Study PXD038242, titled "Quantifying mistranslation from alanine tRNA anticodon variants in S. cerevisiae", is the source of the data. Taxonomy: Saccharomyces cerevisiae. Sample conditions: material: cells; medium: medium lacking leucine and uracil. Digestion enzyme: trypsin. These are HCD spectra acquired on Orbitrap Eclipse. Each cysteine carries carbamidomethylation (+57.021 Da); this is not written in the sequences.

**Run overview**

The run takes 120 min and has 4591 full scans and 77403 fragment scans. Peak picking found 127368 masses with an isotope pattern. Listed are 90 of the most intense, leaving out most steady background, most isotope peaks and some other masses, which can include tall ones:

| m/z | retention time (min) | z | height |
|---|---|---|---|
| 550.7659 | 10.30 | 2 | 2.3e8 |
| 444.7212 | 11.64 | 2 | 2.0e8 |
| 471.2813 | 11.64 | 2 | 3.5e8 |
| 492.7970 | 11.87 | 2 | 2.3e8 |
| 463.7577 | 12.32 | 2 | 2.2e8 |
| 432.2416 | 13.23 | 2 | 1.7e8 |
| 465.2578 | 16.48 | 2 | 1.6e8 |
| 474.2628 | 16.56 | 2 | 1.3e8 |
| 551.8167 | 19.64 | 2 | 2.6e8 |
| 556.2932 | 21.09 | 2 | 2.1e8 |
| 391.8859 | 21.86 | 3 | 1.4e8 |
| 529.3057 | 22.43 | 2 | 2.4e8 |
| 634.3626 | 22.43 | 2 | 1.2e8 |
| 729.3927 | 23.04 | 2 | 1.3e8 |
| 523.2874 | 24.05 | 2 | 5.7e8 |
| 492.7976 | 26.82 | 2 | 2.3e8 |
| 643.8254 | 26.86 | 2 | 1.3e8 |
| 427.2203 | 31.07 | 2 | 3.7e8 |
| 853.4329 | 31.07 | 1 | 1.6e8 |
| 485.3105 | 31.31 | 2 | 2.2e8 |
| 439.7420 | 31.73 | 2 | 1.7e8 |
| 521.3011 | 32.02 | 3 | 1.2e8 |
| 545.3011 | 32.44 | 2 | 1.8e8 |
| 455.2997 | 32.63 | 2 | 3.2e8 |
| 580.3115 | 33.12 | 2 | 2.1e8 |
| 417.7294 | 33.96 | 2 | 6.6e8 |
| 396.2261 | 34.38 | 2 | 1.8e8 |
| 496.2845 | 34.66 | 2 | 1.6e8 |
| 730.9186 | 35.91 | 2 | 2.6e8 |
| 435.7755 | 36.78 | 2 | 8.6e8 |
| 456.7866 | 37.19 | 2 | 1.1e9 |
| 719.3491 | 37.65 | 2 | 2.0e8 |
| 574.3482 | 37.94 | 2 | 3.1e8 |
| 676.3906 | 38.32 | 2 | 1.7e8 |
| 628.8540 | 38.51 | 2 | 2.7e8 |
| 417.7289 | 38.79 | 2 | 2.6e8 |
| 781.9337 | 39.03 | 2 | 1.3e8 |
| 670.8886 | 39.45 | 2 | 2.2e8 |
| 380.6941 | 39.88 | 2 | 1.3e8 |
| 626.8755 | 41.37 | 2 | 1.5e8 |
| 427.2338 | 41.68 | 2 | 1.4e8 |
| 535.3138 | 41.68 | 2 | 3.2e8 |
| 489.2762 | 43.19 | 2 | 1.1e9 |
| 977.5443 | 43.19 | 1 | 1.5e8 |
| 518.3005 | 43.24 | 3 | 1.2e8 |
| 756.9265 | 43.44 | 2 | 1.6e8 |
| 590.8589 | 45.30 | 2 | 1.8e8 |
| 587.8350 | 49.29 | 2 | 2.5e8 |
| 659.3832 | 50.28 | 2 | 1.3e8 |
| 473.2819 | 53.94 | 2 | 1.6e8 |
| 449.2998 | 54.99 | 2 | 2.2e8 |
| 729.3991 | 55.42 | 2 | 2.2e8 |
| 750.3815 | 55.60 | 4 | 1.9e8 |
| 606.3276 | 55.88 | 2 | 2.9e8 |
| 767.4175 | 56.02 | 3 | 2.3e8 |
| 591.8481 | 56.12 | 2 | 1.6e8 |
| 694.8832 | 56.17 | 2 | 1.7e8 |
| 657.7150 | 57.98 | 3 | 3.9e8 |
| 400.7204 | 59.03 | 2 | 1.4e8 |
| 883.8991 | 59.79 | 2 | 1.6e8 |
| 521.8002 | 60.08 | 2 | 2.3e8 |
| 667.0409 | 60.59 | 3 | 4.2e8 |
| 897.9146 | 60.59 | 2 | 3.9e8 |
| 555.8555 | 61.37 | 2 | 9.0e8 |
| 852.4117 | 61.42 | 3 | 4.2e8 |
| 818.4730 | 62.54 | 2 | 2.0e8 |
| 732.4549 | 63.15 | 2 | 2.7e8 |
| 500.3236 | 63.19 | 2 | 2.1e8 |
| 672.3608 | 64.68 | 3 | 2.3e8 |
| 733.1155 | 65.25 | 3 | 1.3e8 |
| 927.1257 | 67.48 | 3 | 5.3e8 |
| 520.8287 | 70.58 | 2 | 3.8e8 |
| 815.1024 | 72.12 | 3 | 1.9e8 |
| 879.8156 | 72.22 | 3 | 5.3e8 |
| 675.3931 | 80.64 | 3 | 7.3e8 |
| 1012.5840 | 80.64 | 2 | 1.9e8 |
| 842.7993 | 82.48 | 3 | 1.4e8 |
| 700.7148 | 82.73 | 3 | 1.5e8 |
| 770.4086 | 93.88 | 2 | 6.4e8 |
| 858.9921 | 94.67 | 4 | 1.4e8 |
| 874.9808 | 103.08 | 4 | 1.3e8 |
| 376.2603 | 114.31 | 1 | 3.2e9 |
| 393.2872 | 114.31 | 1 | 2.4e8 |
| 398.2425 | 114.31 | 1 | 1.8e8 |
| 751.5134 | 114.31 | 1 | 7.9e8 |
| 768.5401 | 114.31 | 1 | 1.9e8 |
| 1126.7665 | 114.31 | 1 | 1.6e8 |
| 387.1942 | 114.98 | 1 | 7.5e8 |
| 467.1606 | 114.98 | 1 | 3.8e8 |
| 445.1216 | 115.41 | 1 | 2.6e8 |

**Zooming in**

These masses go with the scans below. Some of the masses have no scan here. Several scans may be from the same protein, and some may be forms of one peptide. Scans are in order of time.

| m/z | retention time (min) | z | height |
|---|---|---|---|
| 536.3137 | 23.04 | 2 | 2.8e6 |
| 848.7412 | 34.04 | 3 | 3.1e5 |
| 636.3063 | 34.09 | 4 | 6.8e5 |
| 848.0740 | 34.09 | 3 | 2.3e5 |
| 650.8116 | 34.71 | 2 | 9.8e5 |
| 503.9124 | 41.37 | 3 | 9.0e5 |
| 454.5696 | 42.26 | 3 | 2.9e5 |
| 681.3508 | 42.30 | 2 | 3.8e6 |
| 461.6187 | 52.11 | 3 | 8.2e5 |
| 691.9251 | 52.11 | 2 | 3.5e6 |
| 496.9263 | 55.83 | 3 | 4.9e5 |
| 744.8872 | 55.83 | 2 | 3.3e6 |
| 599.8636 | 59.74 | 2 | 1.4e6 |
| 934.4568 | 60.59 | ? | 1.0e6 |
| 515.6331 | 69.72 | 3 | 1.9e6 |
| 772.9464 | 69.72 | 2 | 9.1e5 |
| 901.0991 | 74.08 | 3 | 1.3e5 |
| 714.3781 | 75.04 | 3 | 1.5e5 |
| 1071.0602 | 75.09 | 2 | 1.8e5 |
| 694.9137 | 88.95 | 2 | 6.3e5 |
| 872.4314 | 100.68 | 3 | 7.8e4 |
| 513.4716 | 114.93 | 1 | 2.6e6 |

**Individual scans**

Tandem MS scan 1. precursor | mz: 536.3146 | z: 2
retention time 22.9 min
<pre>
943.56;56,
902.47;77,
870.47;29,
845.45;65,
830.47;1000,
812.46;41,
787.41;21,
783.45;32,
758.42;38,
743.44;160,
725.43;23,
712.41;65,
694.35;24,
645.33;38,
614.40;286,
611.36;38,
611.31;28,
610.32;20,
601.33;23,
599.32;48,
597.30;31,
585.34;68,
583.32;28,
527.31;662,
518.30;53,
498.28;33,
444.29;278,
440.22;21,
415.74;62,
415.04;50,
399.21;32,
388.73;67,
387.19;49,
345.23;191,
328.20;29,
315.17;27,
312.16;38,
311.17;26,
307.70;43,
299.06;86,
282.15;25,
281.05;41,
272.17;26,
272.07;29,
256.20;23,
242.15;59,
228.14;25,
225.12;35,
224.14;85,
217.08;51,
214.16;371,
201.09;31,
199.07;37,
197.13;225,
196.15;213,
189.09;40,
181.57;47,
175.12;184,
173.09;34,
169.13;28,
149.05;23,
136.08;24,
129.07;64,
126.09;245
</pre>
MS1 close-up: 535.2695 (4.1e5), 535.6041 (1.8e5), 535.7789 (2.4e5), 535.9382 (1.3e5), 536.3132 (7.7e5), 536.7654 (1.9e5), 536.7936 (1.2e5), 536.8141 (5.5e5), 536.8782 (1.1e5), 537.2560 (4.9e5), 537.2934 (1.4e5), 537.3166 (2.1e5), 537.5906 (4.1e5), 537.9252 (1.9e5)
Ion assignments:
y_1 +R 175.12
y_2 +K[+42.0106] 345.23
y_3 +V 444.29
y_4 +K[+42.0106] 614.40
y_4++ 307.70
y_5 +E 743.44
y_6 +S 830.47
y_6++ 415.74
y_7 +I 943.56
b_2 +QI 242.15
y_2-NH3 328.20
y_5-H2O 725.43
y_6-H2O 812.46
b_2-H2O 224.14
b_2-NH3 225.12
b_3-H2O 311.17
b_3-NH3 312.16
b_4-H2O 440.22
b_5-H2O 610.32
b_5-NH3 611.31
a_2 214.16
precursor-H2O++ 527.31
internal-SE-CO 189.09
internal-SE-H2O 199.07
internal-SE 217.08
internal-SEK[+42.0106] 387.19
Imm-K(ac)-NH3 126.09
Peptide: QISEK[+42.0106]VK[+42.0106]R [very likely]
Protein: Glutamine-dependent NAD(+) synthetase (QNS1, P38795)

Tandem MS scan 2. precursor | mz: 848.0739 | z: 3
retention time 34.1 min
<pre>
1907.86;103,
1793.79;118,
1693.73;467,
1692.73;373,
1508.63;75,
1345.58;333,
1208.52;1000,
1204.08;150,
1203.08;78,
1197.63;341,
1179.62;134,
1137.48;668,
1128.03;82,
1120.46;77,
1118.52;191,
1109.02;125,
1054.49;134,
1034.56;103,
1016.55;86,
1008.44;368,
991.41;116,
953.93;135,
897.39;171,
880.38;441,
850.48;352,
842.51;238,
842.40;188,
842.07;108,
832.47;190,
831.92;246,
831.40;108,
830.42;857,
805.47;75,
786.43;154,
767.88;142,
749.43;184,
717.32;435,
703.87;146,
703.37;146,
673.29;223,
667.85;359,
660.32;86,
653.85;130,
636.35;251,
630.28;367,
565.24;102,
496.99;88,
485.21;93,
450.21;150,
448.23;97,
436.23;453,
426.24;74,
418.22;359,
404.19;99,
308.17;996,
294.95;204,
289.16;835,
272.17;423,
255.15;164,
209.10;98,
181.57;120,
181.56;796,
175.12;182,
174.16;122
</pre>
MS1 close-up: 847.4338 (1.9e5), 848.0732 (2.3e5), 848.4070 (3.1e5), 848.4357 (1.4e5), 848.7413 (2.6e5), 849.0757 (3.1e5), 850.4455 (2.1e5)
Ion assignments:
y_1 +R 175.12
y_2 +N 289.16
y_3 +D 404.19
y_5 +PE 630.28
y_6 +S 717.32
y_7 +Y 880.38
y_8 +Q 1008.44
y_9 +E 1137.48
y_10 +A 1208.52
y_11 +H 1345.58
y_11++ 673.29
y_12 +Y 1508.63
y_14 +PS 1692.73
y_15 +T 1793.79
y_15++ 897.39
y_16++ +L 953.93
y_20++ 1203.08
b_2 +HK[+42.0106] 308.17
b_3 +Q 436.23
b_5 +TV 636.35
b_6 +L 749.43
b_7 +T 850.48
b_9 +PS 1034.56
b_10 +Y 1197.63
b_11++ +H 667.85
b_12++ +A 703.37
b_13++ +E 767.88
b_14++ +Q 831.92
y_8-NH3 991.41
y_9-NH3 1120.46
y_19-H2O++ 1109.02
b_3-H2O 418.22
b_7-H2O 832.47
b_9-H2O 1016.55
b_10-H2O 1179.62
b_19-H2O++ 1118.52
precursor-H2O+++ 842.07
precursor-NH3+++ 842.40
internal-HA 209.10
internal-PSYH 485.21
b_12++ 13C 703.87
y_14 13C 1693.73
Peptide: HK[+42.0106]QTVLTPSYHAEQYSPEDNR [near certain]
Protein: Glutamine-dependent NAD(+) synthetase (QNS1, P38795)

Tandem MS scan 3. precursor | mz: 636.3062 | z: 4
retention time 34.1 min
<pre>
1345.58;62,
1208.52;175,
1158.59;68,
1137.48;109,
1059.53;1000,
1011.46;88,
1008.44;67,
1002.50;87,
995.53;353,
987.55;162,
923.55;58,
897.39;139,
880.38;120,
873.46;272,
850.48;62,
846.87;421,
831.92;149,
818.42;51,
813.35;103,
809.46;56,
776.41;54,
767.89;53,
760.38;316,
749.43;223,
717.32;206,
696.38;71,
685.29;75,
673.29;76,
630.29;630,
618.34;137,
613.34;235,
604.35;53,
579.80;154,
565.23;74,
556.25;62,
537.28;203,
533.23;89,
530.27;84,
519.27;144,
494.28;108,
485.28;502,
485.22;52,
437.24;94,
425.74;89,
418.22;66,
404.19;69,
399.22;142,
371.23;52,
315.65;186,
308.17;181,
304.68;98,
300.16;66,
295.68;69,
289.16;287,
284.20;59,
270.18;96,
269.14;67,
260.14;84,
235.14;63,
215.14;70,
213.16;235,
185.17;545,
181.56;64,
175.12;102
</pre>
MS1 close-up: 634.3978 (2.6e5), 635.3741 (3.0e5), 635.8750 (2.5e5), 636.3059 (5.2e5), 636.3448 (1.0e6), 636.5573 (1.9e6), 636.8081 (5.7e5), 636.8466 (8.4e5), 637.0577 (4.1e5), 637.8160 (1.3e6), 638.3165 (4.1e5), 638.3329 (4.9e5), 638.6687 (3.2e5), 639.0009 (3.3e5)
The same neutral mass as scan 2, in a different charge state and at about the same time. The peaks in common include scan 2's y_6, y_7, y_8, y_9, y_10, y_11, y_11++ and y_15++.
Ion assignments:
y_1 +R 175.12
y_2 +N 289.16
y_3 +D 404.19
y_4 +E 533.23
y_5 +P 630.29
y_5++ 315.65
y_6 +S 717.32
y_7 +Y 880.38
y_8 +Q 1008.44
y_9 +E 1137.48
y_10 +A 1208.52
y_11 +H 1345.58
y_11++ 673.29
y_14++ +PSY 846.87
y_15++ +T 897.39
b_2 +HK[+42.0106] 308.17
b_4 +QT 537.28
b_4++ 269.14
b_6 +VL 749.43
b_7 +T 850.48
b_7++ 425.74
b_13++ 767.89
b_14++ +Q 831.92
b_3-H2O 418.22
b_4-H2O 519.27
b_4-H2O++ 260.14
b_5-H2O 618.34
internal-LT 215.14
internal-PSYH 485.22
internal-PSYHA 556.25
internal-PSYHAE 685.29
Peptide: HK[+42.0106]QTVLTPSYHAEQYSPEDNR [very likely]
Protein: Glutamine-dependent NAD(+) synthetase (QNS1, P38795)
Apparently also in the isolation window: IVGELM[+15.9949]QPGGVR (2+), giving b_2 213.16, b_3 270.18, b_4 399.22, y_5 485.28, y_6 613.34, y_7 760.38, y_8 873.46, y_9 1002.50, y_10 1059.53, y_11 1158.59

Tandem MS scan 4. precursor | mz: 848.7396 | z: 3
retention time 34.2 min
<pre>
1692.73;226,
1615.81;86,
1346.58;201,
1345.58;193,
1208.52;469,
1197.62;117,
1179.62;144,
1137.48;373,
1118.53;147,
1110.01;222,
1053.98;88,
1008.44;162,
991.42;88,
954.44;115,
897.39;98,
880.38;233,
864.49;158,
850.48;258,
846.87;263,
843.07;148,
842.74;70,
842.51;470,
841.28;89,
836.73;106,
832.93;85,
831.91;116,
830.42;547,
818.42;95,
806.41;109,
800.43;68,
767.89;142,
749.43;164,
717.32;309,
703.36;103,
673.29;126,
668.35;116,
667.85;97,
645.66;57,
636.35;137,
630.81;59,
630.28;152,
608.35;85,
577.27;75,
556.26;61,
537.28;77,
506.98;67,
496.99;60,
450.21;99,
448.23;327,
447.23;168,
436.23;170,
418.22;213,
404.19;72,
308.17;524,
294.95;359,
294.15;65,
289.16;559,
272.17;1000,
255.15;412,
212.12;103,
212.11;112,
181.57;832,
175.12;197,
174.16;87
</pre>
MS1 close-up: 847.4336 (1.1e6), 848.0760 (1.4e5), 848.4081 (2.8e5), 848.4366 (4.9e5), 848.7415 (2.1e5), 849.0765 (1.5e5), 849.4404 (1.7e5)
Ion assignments:
y_1 +R 175.12
y_2 +N 289.16
y_3 +D 404.19
y_5 +PE 630.28
y_6 +S 717.32
y_7 +Y 880.38
y_8 +Q 1008.44
y_9 +E 1137.48
y_10 +A 1208.52
y_11 +H 1345.58
y_11++ 673.29
y_14 +PSY 1692.73
y_14++ 846.87
y_15++ +T 897.39
y_18++ +TVL 1053.98
b_2 +HK[+42.0106] 308.17
b_3 +Q 436.23
b_4 +T 537.28
b_5 +V 636.35
b_6 +L 749.43
b_7 +T 850.48
b_10 +PSY 1197.62
b_11++ +H 667.85
b_12++ +A 703.36
b_13++ +E 767.89
b_14++ +Q 831.91
b_3-H2O 418.22
b_10-H2O 1179.62
b_19-H2O++ 1118.53
a_5 608.35
b_11++ 13C 668.35
y_11 13C 1346.58
Peptide: HK[+42.0106]QTVLTPSYHAEQYSPEDNR as its M+2 isotope [near certain]
Protein: Glutamine-dependent NAD(+) synthetase (QNS1, P38795)

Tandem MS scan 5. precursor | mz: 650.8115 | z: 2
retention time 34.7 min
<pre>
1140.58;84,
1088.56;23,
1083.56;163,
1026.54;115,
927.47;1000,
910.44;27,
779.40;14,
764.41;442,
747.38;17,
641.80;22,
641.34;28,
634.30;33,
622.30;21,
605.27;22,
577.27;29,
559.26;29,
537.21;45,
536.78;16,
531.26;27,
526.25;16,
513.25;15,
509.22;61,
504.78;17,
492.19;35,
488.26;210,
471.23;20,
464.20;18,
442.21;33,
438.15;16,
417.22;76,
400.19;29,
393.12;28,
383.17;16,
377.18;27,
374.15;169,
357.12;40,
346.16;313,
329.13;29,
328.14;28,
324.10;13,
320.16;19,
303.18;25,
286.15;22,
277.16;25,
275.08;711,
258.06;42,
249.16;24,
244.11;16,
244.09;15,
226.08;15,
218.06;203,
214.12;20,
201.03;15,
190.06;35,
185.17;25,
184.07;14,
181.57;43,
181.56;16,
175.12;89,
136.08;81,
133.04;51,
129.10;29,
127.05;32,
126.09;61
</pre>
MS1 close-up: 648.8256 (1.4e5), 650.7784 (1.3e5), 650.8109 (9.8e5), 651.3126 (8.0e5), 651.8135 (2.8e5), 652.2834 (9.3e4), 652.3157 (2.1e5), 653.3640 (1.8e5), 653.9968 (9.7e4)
Ion assignments:
y_1 +R 175.12
y_2 +Q 303.18
y_3 +N 417.22
y_4 +A 488.26
y_6 +LY 764.41
y_7 +Y 927.47
y_8 +V 1026.54
y_9 +G 1083.56
y_10 +G 1140.58
b_2 +CG 218.06
b_3 +G 275.08
b_4 +V 374.15
b_5 +Y 537.21
y_2-NH3 286.15
y_3-NH3 400.19
y_4-NH3 471.23
y_5-NH3 634.30
y_6-NH3 747.38
y_7-NH3 910.44
a_1 133.04
a_2 190.06
a_4 346.16
a_5 509.22
precursor-H2O++ 641.80
internal-GGV 214.12
internal-YL-CO 249.16
internal-YL 277.16
internal-GVY 320.16
internal-GGVY 377.18
Imm-Y 136.08
Peptide: CGGVYLYANQR [near certain]
Protein: Glutamine-dependent NAD(+) synthetase (QNS1, P38795)

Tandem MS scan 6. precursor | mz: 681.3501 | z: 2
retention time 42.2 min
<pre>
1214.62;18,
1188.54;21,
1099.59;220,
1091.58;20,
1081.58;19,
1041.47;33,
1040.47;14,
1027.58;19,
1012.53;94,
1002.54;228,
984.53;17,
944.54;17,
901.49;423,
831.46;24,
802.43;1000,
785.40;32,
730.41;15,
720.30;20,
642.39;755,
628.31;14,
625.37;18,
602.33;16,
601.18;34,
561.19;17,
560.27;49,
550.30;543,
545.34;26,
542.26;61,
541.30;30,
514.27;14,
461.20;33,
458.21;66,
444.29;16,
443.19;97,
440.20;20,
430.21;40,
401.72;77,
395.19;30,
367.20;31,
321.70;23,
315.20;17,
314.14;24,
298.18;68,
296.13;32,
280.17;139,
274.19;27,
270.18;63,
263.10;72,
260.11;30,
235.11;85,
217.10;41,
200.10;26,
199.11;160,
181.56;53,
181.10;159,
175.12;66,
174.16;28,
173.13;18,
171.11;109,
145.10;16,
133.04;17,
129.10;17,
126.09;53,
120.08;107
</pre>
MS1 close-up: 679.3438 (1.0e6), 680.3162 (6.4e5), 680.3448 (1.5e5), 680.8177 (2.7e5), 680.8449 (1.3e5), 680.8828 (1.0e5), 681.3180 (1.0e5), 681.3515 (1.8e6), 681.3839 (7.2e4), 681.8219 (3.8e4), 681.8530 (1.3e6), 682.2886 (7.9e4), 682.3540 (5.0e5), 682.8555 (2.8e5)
Ion assignments:
y_1 +R 175.12
y_2 +V 274.19
y_3 +K[+42.0106] 444.29
y_4 +T 545.34
y_5 +P 642.39
y_5++ 321.70
y_6 +C 802.43
y_6++ 401.72
y_7 +V 901.49
y_8 +T 1002.54
y_9 +P 1099.59
y_9++ 550.30
y_10 +D 1214.62
b_2 +FD 263.10
b_4 +PT 461.20
b_5 +V 560.27
b_6 +C 720.30
y_5-NH3 625.37
y_6-NH3 785.40
y_8-H2O 984.53
y_9-H2O 1081.58
y_9-H2O++ 541.30
b_4-H2O 443.19
b_5-H2O 542.26
a_2 235.11
internal-PT-CO 171.11
internal-PT-H2O 181.10
internal-PT 199.11
internal-VC 260.11
internal-K[+42.0106]V 270.18
internal-PTV-H2O 280.17
internal-DPT-H2O 296.13
internal-PTV 298.18
internal-DPT 314.14
internal-PTVC 458.21
Imm-F 120.08
Imm-K(ac)-NH3 126.09
Imm-C(cam) 133.04
Peptide: FDPTVCPTK[+42.0106]VR [near certain]
Protein: Glutamine-dependent NAD(+) synthetase (QNS1, P38795)

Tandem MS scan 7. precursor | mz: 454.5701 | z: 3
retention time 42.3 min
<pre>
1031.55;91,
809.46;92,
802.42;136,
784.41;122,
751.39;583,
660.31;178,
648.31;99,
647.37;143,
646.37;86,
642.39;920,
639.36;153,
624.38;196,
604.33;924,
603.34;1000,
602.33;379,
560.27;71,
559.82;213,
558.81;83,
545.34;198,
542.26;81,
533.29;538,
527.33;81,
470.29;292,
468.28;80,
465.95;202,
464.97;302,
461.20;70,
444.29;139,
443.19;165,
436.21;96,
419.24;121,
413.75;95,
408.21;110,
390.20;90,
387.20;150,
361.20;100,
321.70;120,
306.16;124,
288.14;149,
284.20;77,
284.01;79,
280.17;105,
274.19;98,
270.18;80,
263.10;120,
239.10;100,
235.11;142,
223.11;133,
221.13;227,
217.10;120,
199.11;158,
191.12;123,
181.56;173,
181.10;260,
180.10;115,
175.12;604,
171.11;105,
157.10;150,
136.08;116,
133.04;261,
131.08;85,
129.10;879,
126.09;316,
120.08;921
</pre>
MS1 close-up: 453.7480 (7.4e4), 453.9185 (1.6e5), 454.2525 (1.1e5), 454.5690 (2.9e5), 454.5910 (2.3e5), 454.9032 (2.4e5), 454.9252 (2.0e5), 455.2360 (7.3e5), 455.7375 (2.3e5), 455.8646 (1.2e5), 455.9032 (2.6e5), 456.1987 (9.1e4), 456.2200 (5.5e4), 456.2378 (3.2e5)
The same neutral mass as scan 6, in a different charge state and at about the same time. Recurring here: that scan's b_5, y_1, y_2, y_3, y_4, y_5, y_5++ and y_6.
Ion assignments:
y_1 +R 175.12
y_2 +V 274.19
y_3 +K[+42.0106] 444.29
y_4 +T 545.34
y_5 +P 642.39
y_5++ 321.70
y_6 +C 802.42
b_2 +FD 263.10
b_4 +PT 461.20
b_5 +V 560.27
y_4-H2O 527.33
y_5-H2O 624.38
y_6-H2O 784.41
b_4-H2O 443.19
b_5-H2O 542.26
a_2 235.11
Imm-F 120.08
Imm-K(ac)-NH3 126.09
Imm-C(cam) 133.04
Peptide: FDPTVCPTK[+42.0106]VR [near certain]
Protein: Glutamine-dependent NAD(+) synthetase (QNS1, P38795)

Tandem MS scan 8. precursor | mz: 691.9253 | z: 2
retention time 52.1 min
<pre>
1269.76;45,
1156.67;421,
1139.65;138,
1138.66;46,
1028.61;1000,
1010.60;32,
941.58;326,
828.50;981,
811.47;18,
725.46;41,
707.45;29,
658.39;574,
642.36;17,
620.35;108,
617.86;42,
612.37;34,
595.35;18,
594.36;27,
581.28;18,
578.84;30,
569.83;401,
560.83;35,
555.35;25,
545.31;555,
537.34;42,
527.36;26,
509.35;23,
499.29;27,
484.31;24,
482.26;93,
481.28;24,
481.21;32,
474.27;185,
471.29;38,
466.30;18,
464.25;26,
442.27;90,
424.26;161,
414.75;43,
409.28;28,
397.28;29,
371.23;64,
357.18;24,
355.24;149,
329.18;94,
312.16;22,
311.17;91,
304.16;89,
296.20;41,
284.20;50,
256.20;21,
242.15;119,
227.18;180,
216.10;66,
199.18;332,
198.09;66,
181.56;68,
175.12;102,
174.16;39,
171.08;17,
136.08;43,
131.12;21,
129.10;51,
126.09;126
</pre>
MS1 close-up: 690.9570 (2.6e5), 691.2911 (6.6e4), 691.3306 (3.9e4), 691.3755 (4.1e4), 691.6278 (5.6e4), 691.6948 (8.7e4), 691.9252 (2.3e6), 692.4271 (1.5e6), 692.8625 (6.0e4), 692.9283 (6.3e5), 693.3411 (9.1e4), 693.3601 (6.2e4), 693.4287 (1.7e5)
Ion assignments:
y_1 +R 175.12
y_2 +E 304.16
y_3 +K[+42.0106] 474.27
y_4 +A 545.31
y_5 +I 658.39
y_6 +K[+42.0106] 828.50
y_6++ 414.75
y_7 +I 941.58
y_7++ 471.29
y_8 +S 1028.61
y_9 +Q 1156.67
y_9++ 578.84
y_10 +L 1269.76
b_2 +IL 227.18
b_3 +Q 355.24
b_4 +S 442.27
b_5 +I 555.35
b_6 +K[+42.0106] 725.46
y_6-NH3 811.47
y_8-H2O 1010.60
y_9-H2O 1138.66
y_9-NH3 1139.65
y_9-H2O++ 569.83
b_4-H2O 424.26
b_5-H2O 537.34
b_6-H2O 707.45
a_2 199.18
a_5 527.36
internal-QS-H2O 198.09
internal-QS 216.10
internal-LQ 242.15
internal-IK[+42.0106]-CO 256.20
internal-IK[+42.0106] 284.20
internal-LQS-H2O 311.17
internal-LQS 329.18
internal-SIK[+42.0106] 371.23
internal-IK[+42.0106]I 397.28
internal-SIK[+42.0106]I 484.31
internal-QSIK[+42.0106] 499.29
Imm-K(ac)-NH3 126.09
Peptide: ILQSIK[+42.0106]IAK[+42.0106]ER [very likely]
Protein: Glutamine-dependent NAD(+) synthetase (QNS1, P38795)

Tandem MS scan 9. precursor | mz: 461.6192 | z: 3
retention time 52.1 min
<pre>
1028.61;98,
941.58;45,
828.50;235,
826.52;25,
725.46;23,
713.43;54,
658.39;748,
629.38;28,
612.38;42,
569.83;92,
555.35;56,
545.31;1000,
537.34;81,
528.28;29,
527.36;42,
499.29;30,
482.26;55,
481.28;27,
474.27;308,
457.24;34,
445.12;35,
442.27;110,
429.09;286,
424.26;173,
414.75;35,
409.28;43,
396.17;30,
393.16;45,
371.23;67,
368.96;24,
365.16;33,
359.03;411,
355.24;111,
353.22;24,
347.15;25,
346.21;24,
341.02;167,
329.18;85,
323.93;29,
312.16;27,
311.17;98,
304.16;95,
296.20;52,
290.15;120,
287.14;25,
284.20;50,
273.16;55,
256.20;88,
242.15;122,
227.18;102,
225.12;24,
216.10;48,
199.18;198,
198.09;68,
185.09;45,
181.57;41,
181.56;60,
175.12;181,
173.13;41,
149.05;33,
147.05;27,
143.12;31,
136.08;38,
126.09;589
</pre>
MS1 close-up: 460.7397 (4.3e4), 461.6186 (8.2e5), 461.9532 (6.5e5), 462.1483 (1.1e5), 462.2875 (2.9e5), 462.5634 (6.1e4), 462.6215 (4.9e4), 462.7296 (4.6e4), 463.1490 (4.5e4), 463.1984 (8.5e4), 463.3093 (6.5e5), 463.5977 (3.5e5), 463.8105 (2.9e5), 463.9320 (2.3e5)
Same neutral mass as scan 8, at another charge and at about the same time. Shared peaks include that scan's y_2, y_3, y_4, y_5, y_6, y_6++, y_7 and y_8.
Ion assignments:
y_1 +R 175.12
y_2 +E 304.16
y_3 +K[+42.0106] 474.27
y_4 +A 545.31
y_4++ 273.16
y_5 +I 658.39
y_6 +K[+42.0106] 828.50
y_6++ 414.75
y_7 +I 941.58
y_8 +S 1028.61
b_2 +IL 227.18
b_3 +Q 355.24
b_4 +S 442.27
b_5 +I 555.35
b_6 +K[+42.0106] 725.46
y_2-NH3 287.14
y_3-NH3 457.24
y_4-NH3 528.28
y_9-H2O++ 569.83
b_4-H2O 424.26
b_5-H2O 537.34
a_2 199.18
a_5 527.36
internal-QS-H2O 198.09
internal-QS 216.10
internal-LQ 242.15
internal-IK[+42.0106]-CO 256.20
internal-IK[+42.0106] 284.20
internal-LQS-H2O 311.17
internal-LQS 329.18
internal-SIK[+42.0106]-H2O 353.22
internal-SIK[+42.0106] 371.23
internal-QSIK[+42.0106] 499.29
Imm-K(ac)-NH3 126.09
Imm-K(ac) 143.12
Peptide: ILQSIK[+42.0106]IAK[+42.0106]ER [very likely]
Protein: Glutamine-dependent NAD(+) synthetase (QNS1, P38795)

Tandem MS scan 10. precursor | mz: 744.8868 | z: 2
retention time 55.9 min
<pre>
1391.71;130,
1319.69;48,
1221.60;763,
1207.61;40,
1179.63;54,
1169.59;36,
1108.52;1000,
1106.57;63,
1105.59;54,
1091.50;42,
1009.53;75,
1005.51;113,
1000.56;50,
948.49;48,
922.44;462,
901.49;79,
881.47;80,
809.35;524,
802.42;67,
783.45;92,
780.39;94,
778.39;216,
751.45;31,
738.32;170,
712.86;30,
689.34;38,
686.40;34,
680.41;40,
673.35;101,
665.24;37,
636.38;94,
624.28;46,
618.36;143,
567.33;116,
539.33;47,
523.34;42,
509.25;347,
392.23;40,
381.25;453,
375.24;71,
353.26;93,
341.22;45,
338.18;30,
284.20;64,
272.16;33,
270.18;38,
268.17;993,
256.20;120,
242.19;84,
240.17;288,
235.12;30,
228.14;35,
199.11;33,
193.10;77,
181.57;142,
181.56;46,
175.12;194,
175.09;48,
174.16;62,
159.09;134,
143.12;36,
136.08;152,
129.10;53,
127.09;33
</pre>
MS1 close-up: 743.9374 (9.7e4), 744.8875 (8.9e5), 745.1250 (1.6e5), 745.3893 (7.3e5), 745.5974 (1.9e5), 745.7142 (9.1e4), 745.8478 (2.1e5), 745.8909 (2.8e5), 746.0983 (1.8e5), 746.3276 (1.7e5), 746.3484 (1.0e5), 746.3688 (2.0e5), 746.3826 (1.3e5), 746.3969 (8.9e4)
Ion assignments:
y_1 +R 175.12
y_2 +Y 338.18
y_4 +GN 509.25
y_5 +D 624.28
y_6 +N 738.32
y_7 +A 809.35
y_8 +L 922.44
y_9 +W 1108.52
y_10 +I 1221.60
y_11 +K[+42.0106] 1391.71
b_2 +PK[+42.0106] 268.17
b_3 +I 381.25
b_4 +W 567.33
b_5 +L 680.41
b_6 +A 751.45
y_9-NH3 1091.50
a_2 240.17
a_3 353.26
a_4 539.33
internal-K[+42.0106]I-CO 256.20
internal-K[+42.0106]I 284.20
Imm-Y 136.08
Imm-K(ac) 143.12
Imm-W 159.09
Peptide: PK[+42.0106]IWLANDGNYR [near certain]
Protein: Glutamine-dependent NAD(+) synthetase (QNS1, P38795)

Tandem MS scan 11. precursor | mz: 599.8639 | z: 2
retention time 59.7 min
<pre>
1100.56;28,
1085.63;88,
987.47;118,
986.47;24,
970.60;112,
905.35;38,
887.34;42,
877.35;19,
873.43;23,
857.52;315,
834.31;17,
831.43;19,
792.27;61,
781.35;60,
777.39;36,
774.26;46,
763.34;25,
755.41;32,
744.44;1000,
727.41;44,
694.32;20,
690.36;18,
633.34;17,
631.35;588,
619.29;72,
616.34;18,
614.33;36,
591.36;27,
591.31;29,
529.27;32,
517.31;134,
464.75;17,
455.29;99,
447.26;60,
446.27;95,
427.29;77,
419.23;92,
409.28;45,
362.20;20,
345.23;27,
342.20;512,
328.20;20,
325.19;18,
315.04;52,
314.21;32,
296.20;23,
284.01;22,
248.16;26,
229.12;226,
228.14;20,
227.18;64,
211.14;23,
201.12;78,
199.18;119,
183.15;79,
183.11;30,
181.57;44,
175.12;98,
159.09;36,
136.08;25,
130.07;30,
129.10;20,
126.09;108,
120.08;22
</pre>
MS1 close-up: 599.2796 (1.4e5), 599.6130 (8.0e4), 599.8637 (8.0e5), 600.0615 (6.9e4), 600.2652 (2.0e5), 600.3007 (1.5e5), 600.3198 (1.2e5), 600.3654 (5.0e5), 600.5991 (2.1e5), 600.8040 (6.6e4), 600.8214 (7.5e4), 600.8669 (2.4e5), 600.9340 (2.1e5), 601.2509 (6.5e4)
Ion assignments:
y_1 +R 175.12
y_2 +K[+42.0106] 345.23
y_3 +T 446.27
y_4 +A 517.31
y_5 +N 631.35
y_6 +L 744.44
y_7 +I 857.52
y_8 +L 970.60
y_9 +D 1085.63
b_2 +LD 229.12
b_3 +L 342.20
b_4 +I 455.29
y_2-NH3 328.20
y_5-NH3 614.33
y_6-NH3 727.41
a_2 201.12
a_3 314.21
a_4 427.29
internal-LI-CO 199.18
internal-LI 227.18
internal-LN 228.14
Imm-K(ac)-NH3 126.09
Peptide: LDLILNATK[+42.0106]R [near certain]
Protein: Glutamine-dependent NAD(+) synthetase (QNS1, P38795)

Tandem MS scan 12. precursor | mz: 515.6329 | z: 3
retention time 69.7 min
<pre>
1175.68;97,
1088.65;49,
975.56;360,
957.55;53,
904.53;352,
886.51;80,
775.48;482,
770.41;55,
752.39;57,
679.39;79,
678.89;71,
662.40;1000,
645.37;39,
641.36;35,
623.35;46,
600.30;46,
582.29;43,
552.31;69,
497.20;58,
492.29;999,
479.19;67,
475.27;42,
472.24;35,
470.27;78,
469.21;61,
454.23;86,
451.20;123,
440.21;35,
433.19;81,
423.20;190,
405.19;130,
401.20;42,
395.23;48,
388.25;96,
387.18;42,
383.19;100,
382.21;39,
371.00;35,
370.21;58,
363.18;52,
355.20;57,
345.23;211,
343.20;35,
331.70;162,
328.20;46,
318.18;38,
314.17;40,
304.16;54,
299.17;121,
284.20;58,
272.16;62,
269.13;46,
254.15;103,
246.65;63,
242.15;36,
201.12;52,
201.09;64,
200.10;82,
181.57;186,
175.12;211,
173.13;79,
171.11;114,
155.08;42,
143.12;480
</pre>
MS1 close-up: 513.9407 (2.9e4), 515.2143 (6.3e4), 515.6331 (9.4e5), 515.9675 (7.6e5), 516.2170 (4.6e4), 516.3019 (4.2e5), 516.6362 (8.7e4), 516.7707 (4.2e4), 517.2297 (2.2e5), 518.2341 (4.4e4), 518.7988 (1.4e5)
Ion assignments:
y_1 +R 175.12
y_2 +K[+42.0106] 345.23
y_3 +F 492.29
y_3++ 246.65
y_4 +K[+42.0106] 662.40
y_4++ 331.70
y_5 +I 775.48
y_5++ 388.25
y_6 +E 904.53
y_7 +A 975.56
y_8 +L 1088.65
y_9 +S 1175.68
b_2 +GL 171.11
b_3 +Q 299.17
b_4 +A 370.21
b_7 +SLA 641.36
b_8 +E 770.41
y_2-NH3 328.20
y_3-NH3 475.27
y_4-NH3 645.37
y_6-H2O 886.51
y_7-H2O 957.55
y_11-H2O++ 678.89
b_5-NH3 440.21
b_6-H2O 552.31
b_7-H2O 623.35
b_8-H2O 752.39
a_2 143.12
internal-SL-CO 173.13
internal-QA 200.10
internal-AE 201.09
internal-SL 201.12
internal-LQ 242.15
internal-ASL-H2O 254.15
internal-ASL 272.16
internal-IK[+42.0106] 284.20
internal-LAE 314.17
internal-K[+42.0106]F 318.18
internal-ASLA 343.20
internal-SLAE 401.20
y_11-H2O++ 13C 679.39
Peptide: GLQASLAEIK[+42.0106]FK[+42.0106]R [very likely]
Protein: Glutamine-dependent NAD(+) synthetase (QNS1, P38795)

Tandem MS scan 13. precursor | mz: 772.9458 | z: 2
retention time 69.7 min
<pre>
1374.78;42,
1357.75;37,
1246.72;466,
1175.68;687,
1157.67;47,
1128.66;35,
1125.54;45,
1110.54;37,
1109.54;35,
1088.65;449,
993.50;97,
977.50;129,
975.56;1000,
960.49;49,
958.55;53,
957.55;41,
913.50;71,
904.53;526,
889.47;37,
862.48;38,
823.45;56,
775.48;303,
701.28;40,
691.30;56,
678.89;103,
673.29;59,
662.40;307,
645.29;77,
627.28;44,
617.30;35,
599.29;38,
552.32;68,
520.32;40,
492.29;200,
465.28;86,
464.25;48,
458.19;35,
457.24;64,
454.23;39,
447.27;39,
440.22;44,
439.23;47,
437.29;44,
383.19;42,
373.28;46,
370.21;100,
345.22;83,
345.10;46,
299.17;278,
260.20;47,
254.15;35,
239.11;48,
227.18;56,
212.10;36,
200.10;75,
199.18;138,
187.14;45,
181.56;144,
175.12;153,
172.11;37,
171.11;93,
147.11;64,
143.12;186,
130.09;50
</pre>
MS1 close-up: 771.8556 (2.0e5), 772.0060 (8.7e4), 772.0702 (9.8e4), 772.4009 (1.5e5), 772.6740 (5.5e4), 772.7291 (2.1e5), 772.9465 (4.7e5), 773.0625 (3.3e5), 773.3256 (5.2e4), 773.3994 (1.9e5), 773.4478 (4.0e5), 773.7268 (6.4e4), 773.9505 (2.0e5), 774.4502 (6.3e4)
The same neutral mass as scan 12, at another charge and at about the same time. Recurring here: that scan's y_2, y_3, y_4, y_5, y_6, y_7, y_8 and y_9.
Ion assignments:
y_1 +R 175.12
y_2 +K[+42.0106] 345.22
y_3 +F 492.29
y_4 +K[+42.0106] 662.40
y_5 +I 775.48
y_6 +E 904.53
y_7 +A 975.56
y_8 +L 1088.65
y_9 +S 1175.68
y_10 +A 1246.72
y_11 +Q 1374.78
b_2 +GL 171.11
b_3 +Q 299.17
b_4 +A 370.21
b_5 +S 457.24
y_7-H2O 957.55
y_9-H2O 1157.67
y_11-NH3 1357.75
y_11-H2O++ 678.89
b_5-H2O 439.23
b_5-NH3 440.22
b_6-H2O 552.32
a_2 143.12
internal-QA-CO 172.11
internal-QA 200.10
Peptide: GLQASLAEIK[+42.0106]FK[+42.0106]R [very likely]
Protein: Glutamine-dependent NAD(+) synthetase (QNS1, P38795)

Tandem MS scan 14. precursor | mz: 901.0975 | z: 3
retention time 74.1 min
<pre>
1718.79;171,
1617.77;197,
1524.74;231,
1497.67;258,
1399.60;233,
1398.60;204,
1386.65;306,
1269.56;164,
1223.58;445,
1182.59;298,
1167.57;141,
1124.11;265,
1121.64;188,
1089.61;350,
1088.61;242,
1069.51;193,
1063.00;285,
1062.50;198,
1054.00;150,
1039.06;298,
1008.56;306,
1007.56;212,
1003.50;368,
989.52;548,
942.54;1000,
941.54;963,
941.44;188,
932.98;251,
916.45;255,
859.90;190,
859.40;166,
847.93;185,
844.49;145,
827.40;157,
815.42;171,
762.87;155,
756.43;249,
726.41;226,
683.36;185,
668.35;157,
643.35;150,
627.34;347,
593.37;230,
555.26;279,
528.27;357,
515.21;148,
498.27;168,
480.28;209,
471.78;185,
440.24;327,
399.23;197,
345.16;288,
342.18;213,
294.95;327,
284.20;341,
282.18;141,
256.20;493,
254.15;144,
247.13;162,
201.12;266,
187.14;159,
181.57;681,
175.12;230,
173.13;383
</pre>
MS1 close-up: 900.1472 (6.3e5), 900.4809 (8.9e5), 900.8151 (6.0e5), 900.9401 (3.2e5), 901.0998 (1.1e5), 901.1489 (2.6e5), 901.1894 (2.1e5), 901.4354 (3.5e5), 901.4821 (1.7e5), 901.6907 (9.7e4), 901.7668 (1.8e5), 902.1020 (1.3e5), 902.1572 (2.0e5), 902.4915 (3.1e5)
Ion assignments:
y_2 +ID 247.13
y_15 1718.79
y_15++ 859.90
b_2 +K[+42.0106]I 284.20
b_3 +D 399.23
b_4 +E 528.27
b_5 +V 627.34
b_6 +V 726.41
b_18++ 1062.50
b_18-NH3++ 1054.00
a_2 256.20
b_18++ 13C 1063.00
Peptide: K[+42.0106]IDEVVEQCEAHK[+42.0106]GSTLDIMSID [toss-up]
Protein: Glutamine-dependent NAD(+) synthetase (QNS1, P38795), if the peptide is right

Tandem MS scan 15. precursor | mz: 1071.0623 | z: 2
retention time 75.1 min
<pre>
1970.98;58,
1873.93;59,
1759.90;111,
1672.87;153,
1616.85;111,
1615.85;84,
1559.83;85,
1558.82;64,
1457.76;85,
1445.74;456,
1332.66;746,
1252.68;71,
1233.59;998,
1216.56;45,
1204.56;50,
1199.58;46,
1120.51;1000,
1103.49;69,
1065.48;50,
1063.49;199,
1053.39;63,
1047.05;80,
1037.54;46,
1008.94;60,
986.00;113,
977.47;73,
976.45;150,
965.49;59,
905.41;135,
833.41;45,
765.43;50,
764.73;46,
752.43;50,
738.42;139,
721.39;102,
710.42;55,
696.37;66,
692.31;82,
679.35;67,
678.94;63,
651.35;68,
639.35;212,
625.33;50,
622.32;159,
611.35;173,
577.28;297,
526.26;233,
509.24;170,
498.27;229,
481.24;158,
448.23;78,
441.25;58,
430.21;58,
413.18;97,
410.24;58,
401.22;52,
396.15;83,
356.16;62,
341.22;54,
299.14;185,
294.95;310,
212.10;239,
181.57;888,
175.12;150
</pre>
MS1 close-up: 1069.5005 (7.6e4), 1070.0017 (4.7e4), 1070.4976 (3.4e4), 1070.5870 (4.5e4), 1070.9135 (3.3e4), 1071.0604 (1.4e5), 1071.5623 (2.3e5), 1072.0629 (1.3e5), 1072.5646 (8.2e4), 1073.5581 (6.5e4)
Ion assignments:
y_1 +R 175.12
y_3 +CL 448.23
y_4 +E 577.28
y_5 +D 692.31
y_7 +NV 905.41
y_8 +A 976.45
y_9 +S 1063.49
y_10 +G 1120.51
y_11 +L 1233.59
y_12 +V 1332.66
y_13 +L 1445.74
y_14 +L 1558.82
y_15 +G 1615.85
y_16 +G 1672.87
y_17 +S 1759.90
y_18 +N 1873.93
y_19 +P 1970.98
y_19++ 986.00
b_6 526.26
b_8 +GL 696.37
y_10-NH3 1103.49
y_11-NH3 1216.56
b_6-NH3 509.24
b_8-NH3 679.35
a_6 498.27
internal-PN 212.10
internal-PNS 299.14
internal-GGLL 341.22
internal-PNSG 356.16
internal-PNSGG 413.18
y_14 13C 1559.83
y_15 13C 1616.85
Peptide: GIPNSGGLLVLGSANVDECLR [near certain]
Protein: Glutamine-dependent NAD(+) synthetase (QNS1, P38795)

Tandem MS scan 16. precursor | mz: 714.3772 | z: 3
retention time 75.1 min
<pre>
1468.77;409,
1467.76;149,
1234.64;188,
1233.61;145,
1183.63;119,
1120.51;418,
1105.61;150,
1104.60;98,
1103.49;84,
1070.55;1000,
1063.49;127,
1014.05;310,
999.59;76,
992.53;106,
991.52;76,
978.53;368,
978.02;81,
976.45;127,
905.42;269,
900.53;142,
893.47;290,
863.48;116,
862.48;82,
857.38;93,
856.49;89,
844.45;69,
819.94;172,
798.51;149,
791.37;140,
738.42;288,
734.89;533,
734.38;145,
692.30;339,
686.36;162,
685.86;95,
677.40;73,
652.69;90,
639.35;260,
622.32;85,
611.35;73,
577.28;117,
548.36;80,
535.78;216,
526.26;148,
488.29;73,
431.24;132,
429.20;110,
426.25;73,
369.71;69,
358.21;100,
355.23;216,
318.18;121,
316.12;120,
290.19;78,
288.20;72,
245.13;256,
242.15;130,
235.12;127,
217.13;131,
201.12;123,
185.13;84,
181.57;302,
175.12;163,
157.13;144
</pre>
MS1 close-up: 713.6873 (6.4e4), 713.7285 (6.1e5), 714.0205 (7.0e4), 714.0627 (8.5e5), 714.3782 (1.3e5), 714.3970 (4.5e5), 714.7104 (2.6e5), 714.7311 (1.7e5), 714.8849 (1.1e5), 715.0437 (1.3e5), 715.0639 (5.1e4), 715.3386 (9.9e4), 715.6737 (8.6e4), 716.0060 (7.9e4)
Same neutral mass as scan 15, at another charge and at about the same time. Shared peaks include that scan's b_6, y_1, y_4, y_5, y_7, y_8, y_9 and y_10.
Ion assignments:
y_1 +R 175.12
y_2 +L 288.20
y_4 +EC 577.28
y_5 +D 692.30
y_6 +V 791.37
y_7 +N 905.42
y_8 +A 976.45
y_9 +S 1063.49
y_10 +G 1120.51
b_6 526.26
y_10-NH3 1103.49
Peptide: GIPNSGGLLVLGSANVDECLR [very likely]
Protein: Glutamine-dependent NAD(+) synthetase (QNS1, P38795)

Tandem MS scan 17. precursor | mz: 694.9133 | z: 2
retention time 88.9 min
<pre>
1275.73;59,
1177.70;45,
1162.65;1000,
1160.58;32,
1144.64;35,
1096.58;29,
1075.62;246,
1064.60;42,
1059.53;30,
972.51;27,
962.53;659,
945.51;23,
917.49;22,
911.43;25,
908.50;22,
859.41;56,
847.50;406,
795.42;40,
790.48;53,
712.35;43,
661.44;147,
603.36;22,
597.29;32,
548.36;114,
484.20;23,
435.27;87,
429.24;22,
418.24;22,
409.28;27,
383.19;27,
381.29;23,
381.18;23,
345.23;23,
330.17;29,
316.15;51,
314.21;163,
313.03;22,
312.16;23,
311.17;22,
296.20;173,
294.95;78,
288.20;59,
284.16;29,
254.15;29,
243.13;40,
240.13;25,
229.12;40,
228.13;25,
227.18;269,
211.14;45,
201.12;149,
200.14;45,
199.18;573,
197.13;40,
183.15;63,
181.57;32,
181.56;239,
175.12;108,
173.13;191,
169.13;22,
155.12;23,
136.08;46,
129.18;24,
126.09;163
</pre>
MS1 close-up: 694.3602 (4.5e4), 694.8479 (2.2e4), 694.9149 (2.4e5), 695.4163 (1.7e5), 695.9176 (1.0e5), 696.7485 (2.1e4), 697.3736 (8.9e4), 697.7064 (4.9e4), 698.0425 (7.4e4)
Ion assignments:
y_1 +R 175.12
y_2 +I 288.20
y_3 +F 435.27
y_4 +L 548.36
y_5 +I 661.44
y_6 +E 790.48
y_7 +G 847.50
y_8 +D 962.53
y_9 +L 1075.62
y_10 +S 1162.65
y_11 +L 1275.73
b_2 +LL 227.18
b_3 +S 314.21
y_3-NH3 418.24
y_8-NH3 945.51
y_10-H2O 1144.64
b_3-H2O 296.20
b_4-H2O 409.28
a_2 199.18
internal-LS-CO 173.13
internal-LS 201.12
internal-LD 229.12
internal-EI 243.13
internal-SLD 316.15
internal-LSLD 429.24
Peptide: LLSLDGEILFIR [near certain]
Protein: Glutamine-dependent NAD(+) synthetase (QNS1, P38795)

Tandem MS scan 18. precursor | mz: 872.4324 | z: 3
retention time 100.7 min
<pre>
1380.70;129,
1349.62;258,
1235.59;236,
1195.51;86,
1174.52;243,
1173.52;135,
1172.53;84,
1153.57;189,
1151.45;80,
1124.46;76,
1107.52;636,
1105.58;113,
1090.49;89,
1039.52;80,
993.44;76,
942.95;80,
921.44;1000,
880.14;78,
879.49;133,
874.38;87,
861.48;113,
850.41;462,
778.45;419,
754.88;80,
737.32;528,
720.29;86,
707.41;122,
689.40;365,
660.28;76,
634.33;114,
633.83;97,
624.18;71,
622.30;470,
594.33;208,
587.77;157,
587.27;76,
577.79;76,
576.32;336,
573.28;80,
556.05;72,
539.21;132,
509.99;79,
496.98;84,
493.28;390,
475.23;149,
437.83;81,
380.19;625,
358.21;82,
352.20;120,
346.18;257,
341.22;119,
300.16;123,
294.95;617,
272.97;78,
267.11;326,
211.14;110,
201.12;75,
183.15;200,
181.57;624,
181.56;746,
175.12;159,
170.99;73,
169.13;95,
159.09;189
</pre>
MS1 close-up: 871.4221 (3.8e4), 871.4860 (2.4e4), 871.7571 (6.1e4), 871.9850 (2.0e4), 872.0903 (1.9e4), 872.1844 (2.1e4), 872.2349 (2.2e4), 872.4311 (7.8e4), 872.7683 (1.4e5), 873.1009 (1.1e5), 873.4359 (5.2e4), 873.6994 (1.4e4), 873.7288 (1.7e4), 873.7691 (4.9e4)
Ion assignments:
y_1 +R 175.12
y_3 +GN 346.18
y_4 +E 475.23
y_5 +F 622.30
y_6 +D 737.32
y_7 +L 850.41
y_8 +A 921.44
y_9 +W 1107.52
y_10 +Q 1235.59
y_11 +N 1349.62
b_2 +[+42.0106]-SH 267.11
b_3 +L 380.19
b_4 +I 493.28
b_5 +T 594.33
b_6 +L 707.41
b_7 +A 778.45
b_8 +T 879.49
b_9 +C 1039.52
b_10 +N 1153.57
b_11++ +L 633.83
b_12 +N 1380.70
b_13++ +Q 754.88
y_9-NH3 1090.49
b_5-H2O 576.32
b_6-H2O 689.40
b_8-H2O 861.48
a_3 352.20
internal-ALD 300.16
Imm-W 159.09
b_11++ 13C 634.33
Peptide: [+42.0106]-SHLITLATCNLNQWALDFEGNR [near certain]
Protein: Glutamine-dependent NAD(+) synthetase (QNS1, P38795)

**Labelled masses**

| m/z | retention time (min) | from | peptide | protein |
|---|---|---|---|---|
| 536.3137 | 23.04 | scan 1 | QISEK[+42.0106]VK[+42.0106]R | QNS1 |
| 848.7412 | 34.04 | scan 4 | HK[+42.0106]QTVLTPSYHAEQYSPEDNR as its M+2 isotope | QNS1 |
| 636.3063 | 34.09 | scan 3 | HK[+42.0106]QTVLTPSYHAEQYSPEDNR | QNS1 |
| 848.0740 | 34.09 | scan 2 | HK[+42.0106]QTVLTPSYHAEQYSPEDNR | QNS1 |
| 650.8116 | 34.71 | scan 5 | CGGVYLYANQR | QNS1 |
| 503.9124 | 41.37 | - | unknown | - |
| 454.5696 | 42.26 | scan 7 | FDPTVCPTK[+42.0106]VR | QNS1 |
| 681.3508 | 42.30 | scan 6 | FDPTVCPTK[+42.0106]VR | QNS1 |
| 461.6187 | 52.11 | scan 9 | ILQSIK[+42.0106]IAK[+42.0106]ER | QNS1 |
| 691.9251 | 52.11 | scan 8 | ILQSIK[+42.0106]IAK[+42.0106]ER | QNS1 |
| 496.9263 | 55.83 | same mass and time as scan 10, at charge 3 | PK[+42.0106]IWLANDGNYR | QNS1 |
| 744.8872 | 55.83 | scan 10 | PK[+42.0106]IWLANDGNYR | QNS1 |
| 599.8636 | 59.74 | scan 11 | LDLILNATK[+42.0106]R | QNS1 |
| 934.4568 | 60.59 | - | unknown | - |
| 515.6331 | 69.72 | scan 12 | GLQASLAEIK[+42.0106]FK[+42.0106]R | QNS1 |
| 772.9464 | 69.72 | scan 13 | GLQASLAEIK[+42.0106]FK[+42.0106]R | QNS1 |
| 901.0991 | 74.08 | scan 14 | K[+42.0106]IDEVVEQCEAHK[+42.0106]GSTLDIMSID (only a guess) | QNS1, if the peptide is right |
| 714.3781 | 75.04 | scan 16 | GIPNSGGLLVLGSANVDECLR | QNS1 |
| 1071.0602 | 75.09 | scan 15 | GIPNSGGLLVLGSANVDECLR | QNS1 |
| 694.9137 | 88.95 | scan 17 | LLSLDGEILFIR | QNS1 |
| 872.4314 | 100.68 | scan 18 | [+42.0106]-SHLITLATCNLNQWALDFEGNR | QNS1 |
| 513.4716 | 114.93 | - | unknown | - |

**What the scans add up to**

- Scans 1, 2, 3, 4, 5, 6, 7, 8, 9, 10, 11, 12, 13, 15, 16, 17 and 18: 11 peptides of Glutamine-dependent NAD(+) synthetase (QNS1, P38795). These scans cover residues 2-23, 26-36, 101-124, 213-233, 289-301, 315-325, 510-530, 637-644 and 654-674 of its 714 residues. Scan 14 may belong here too.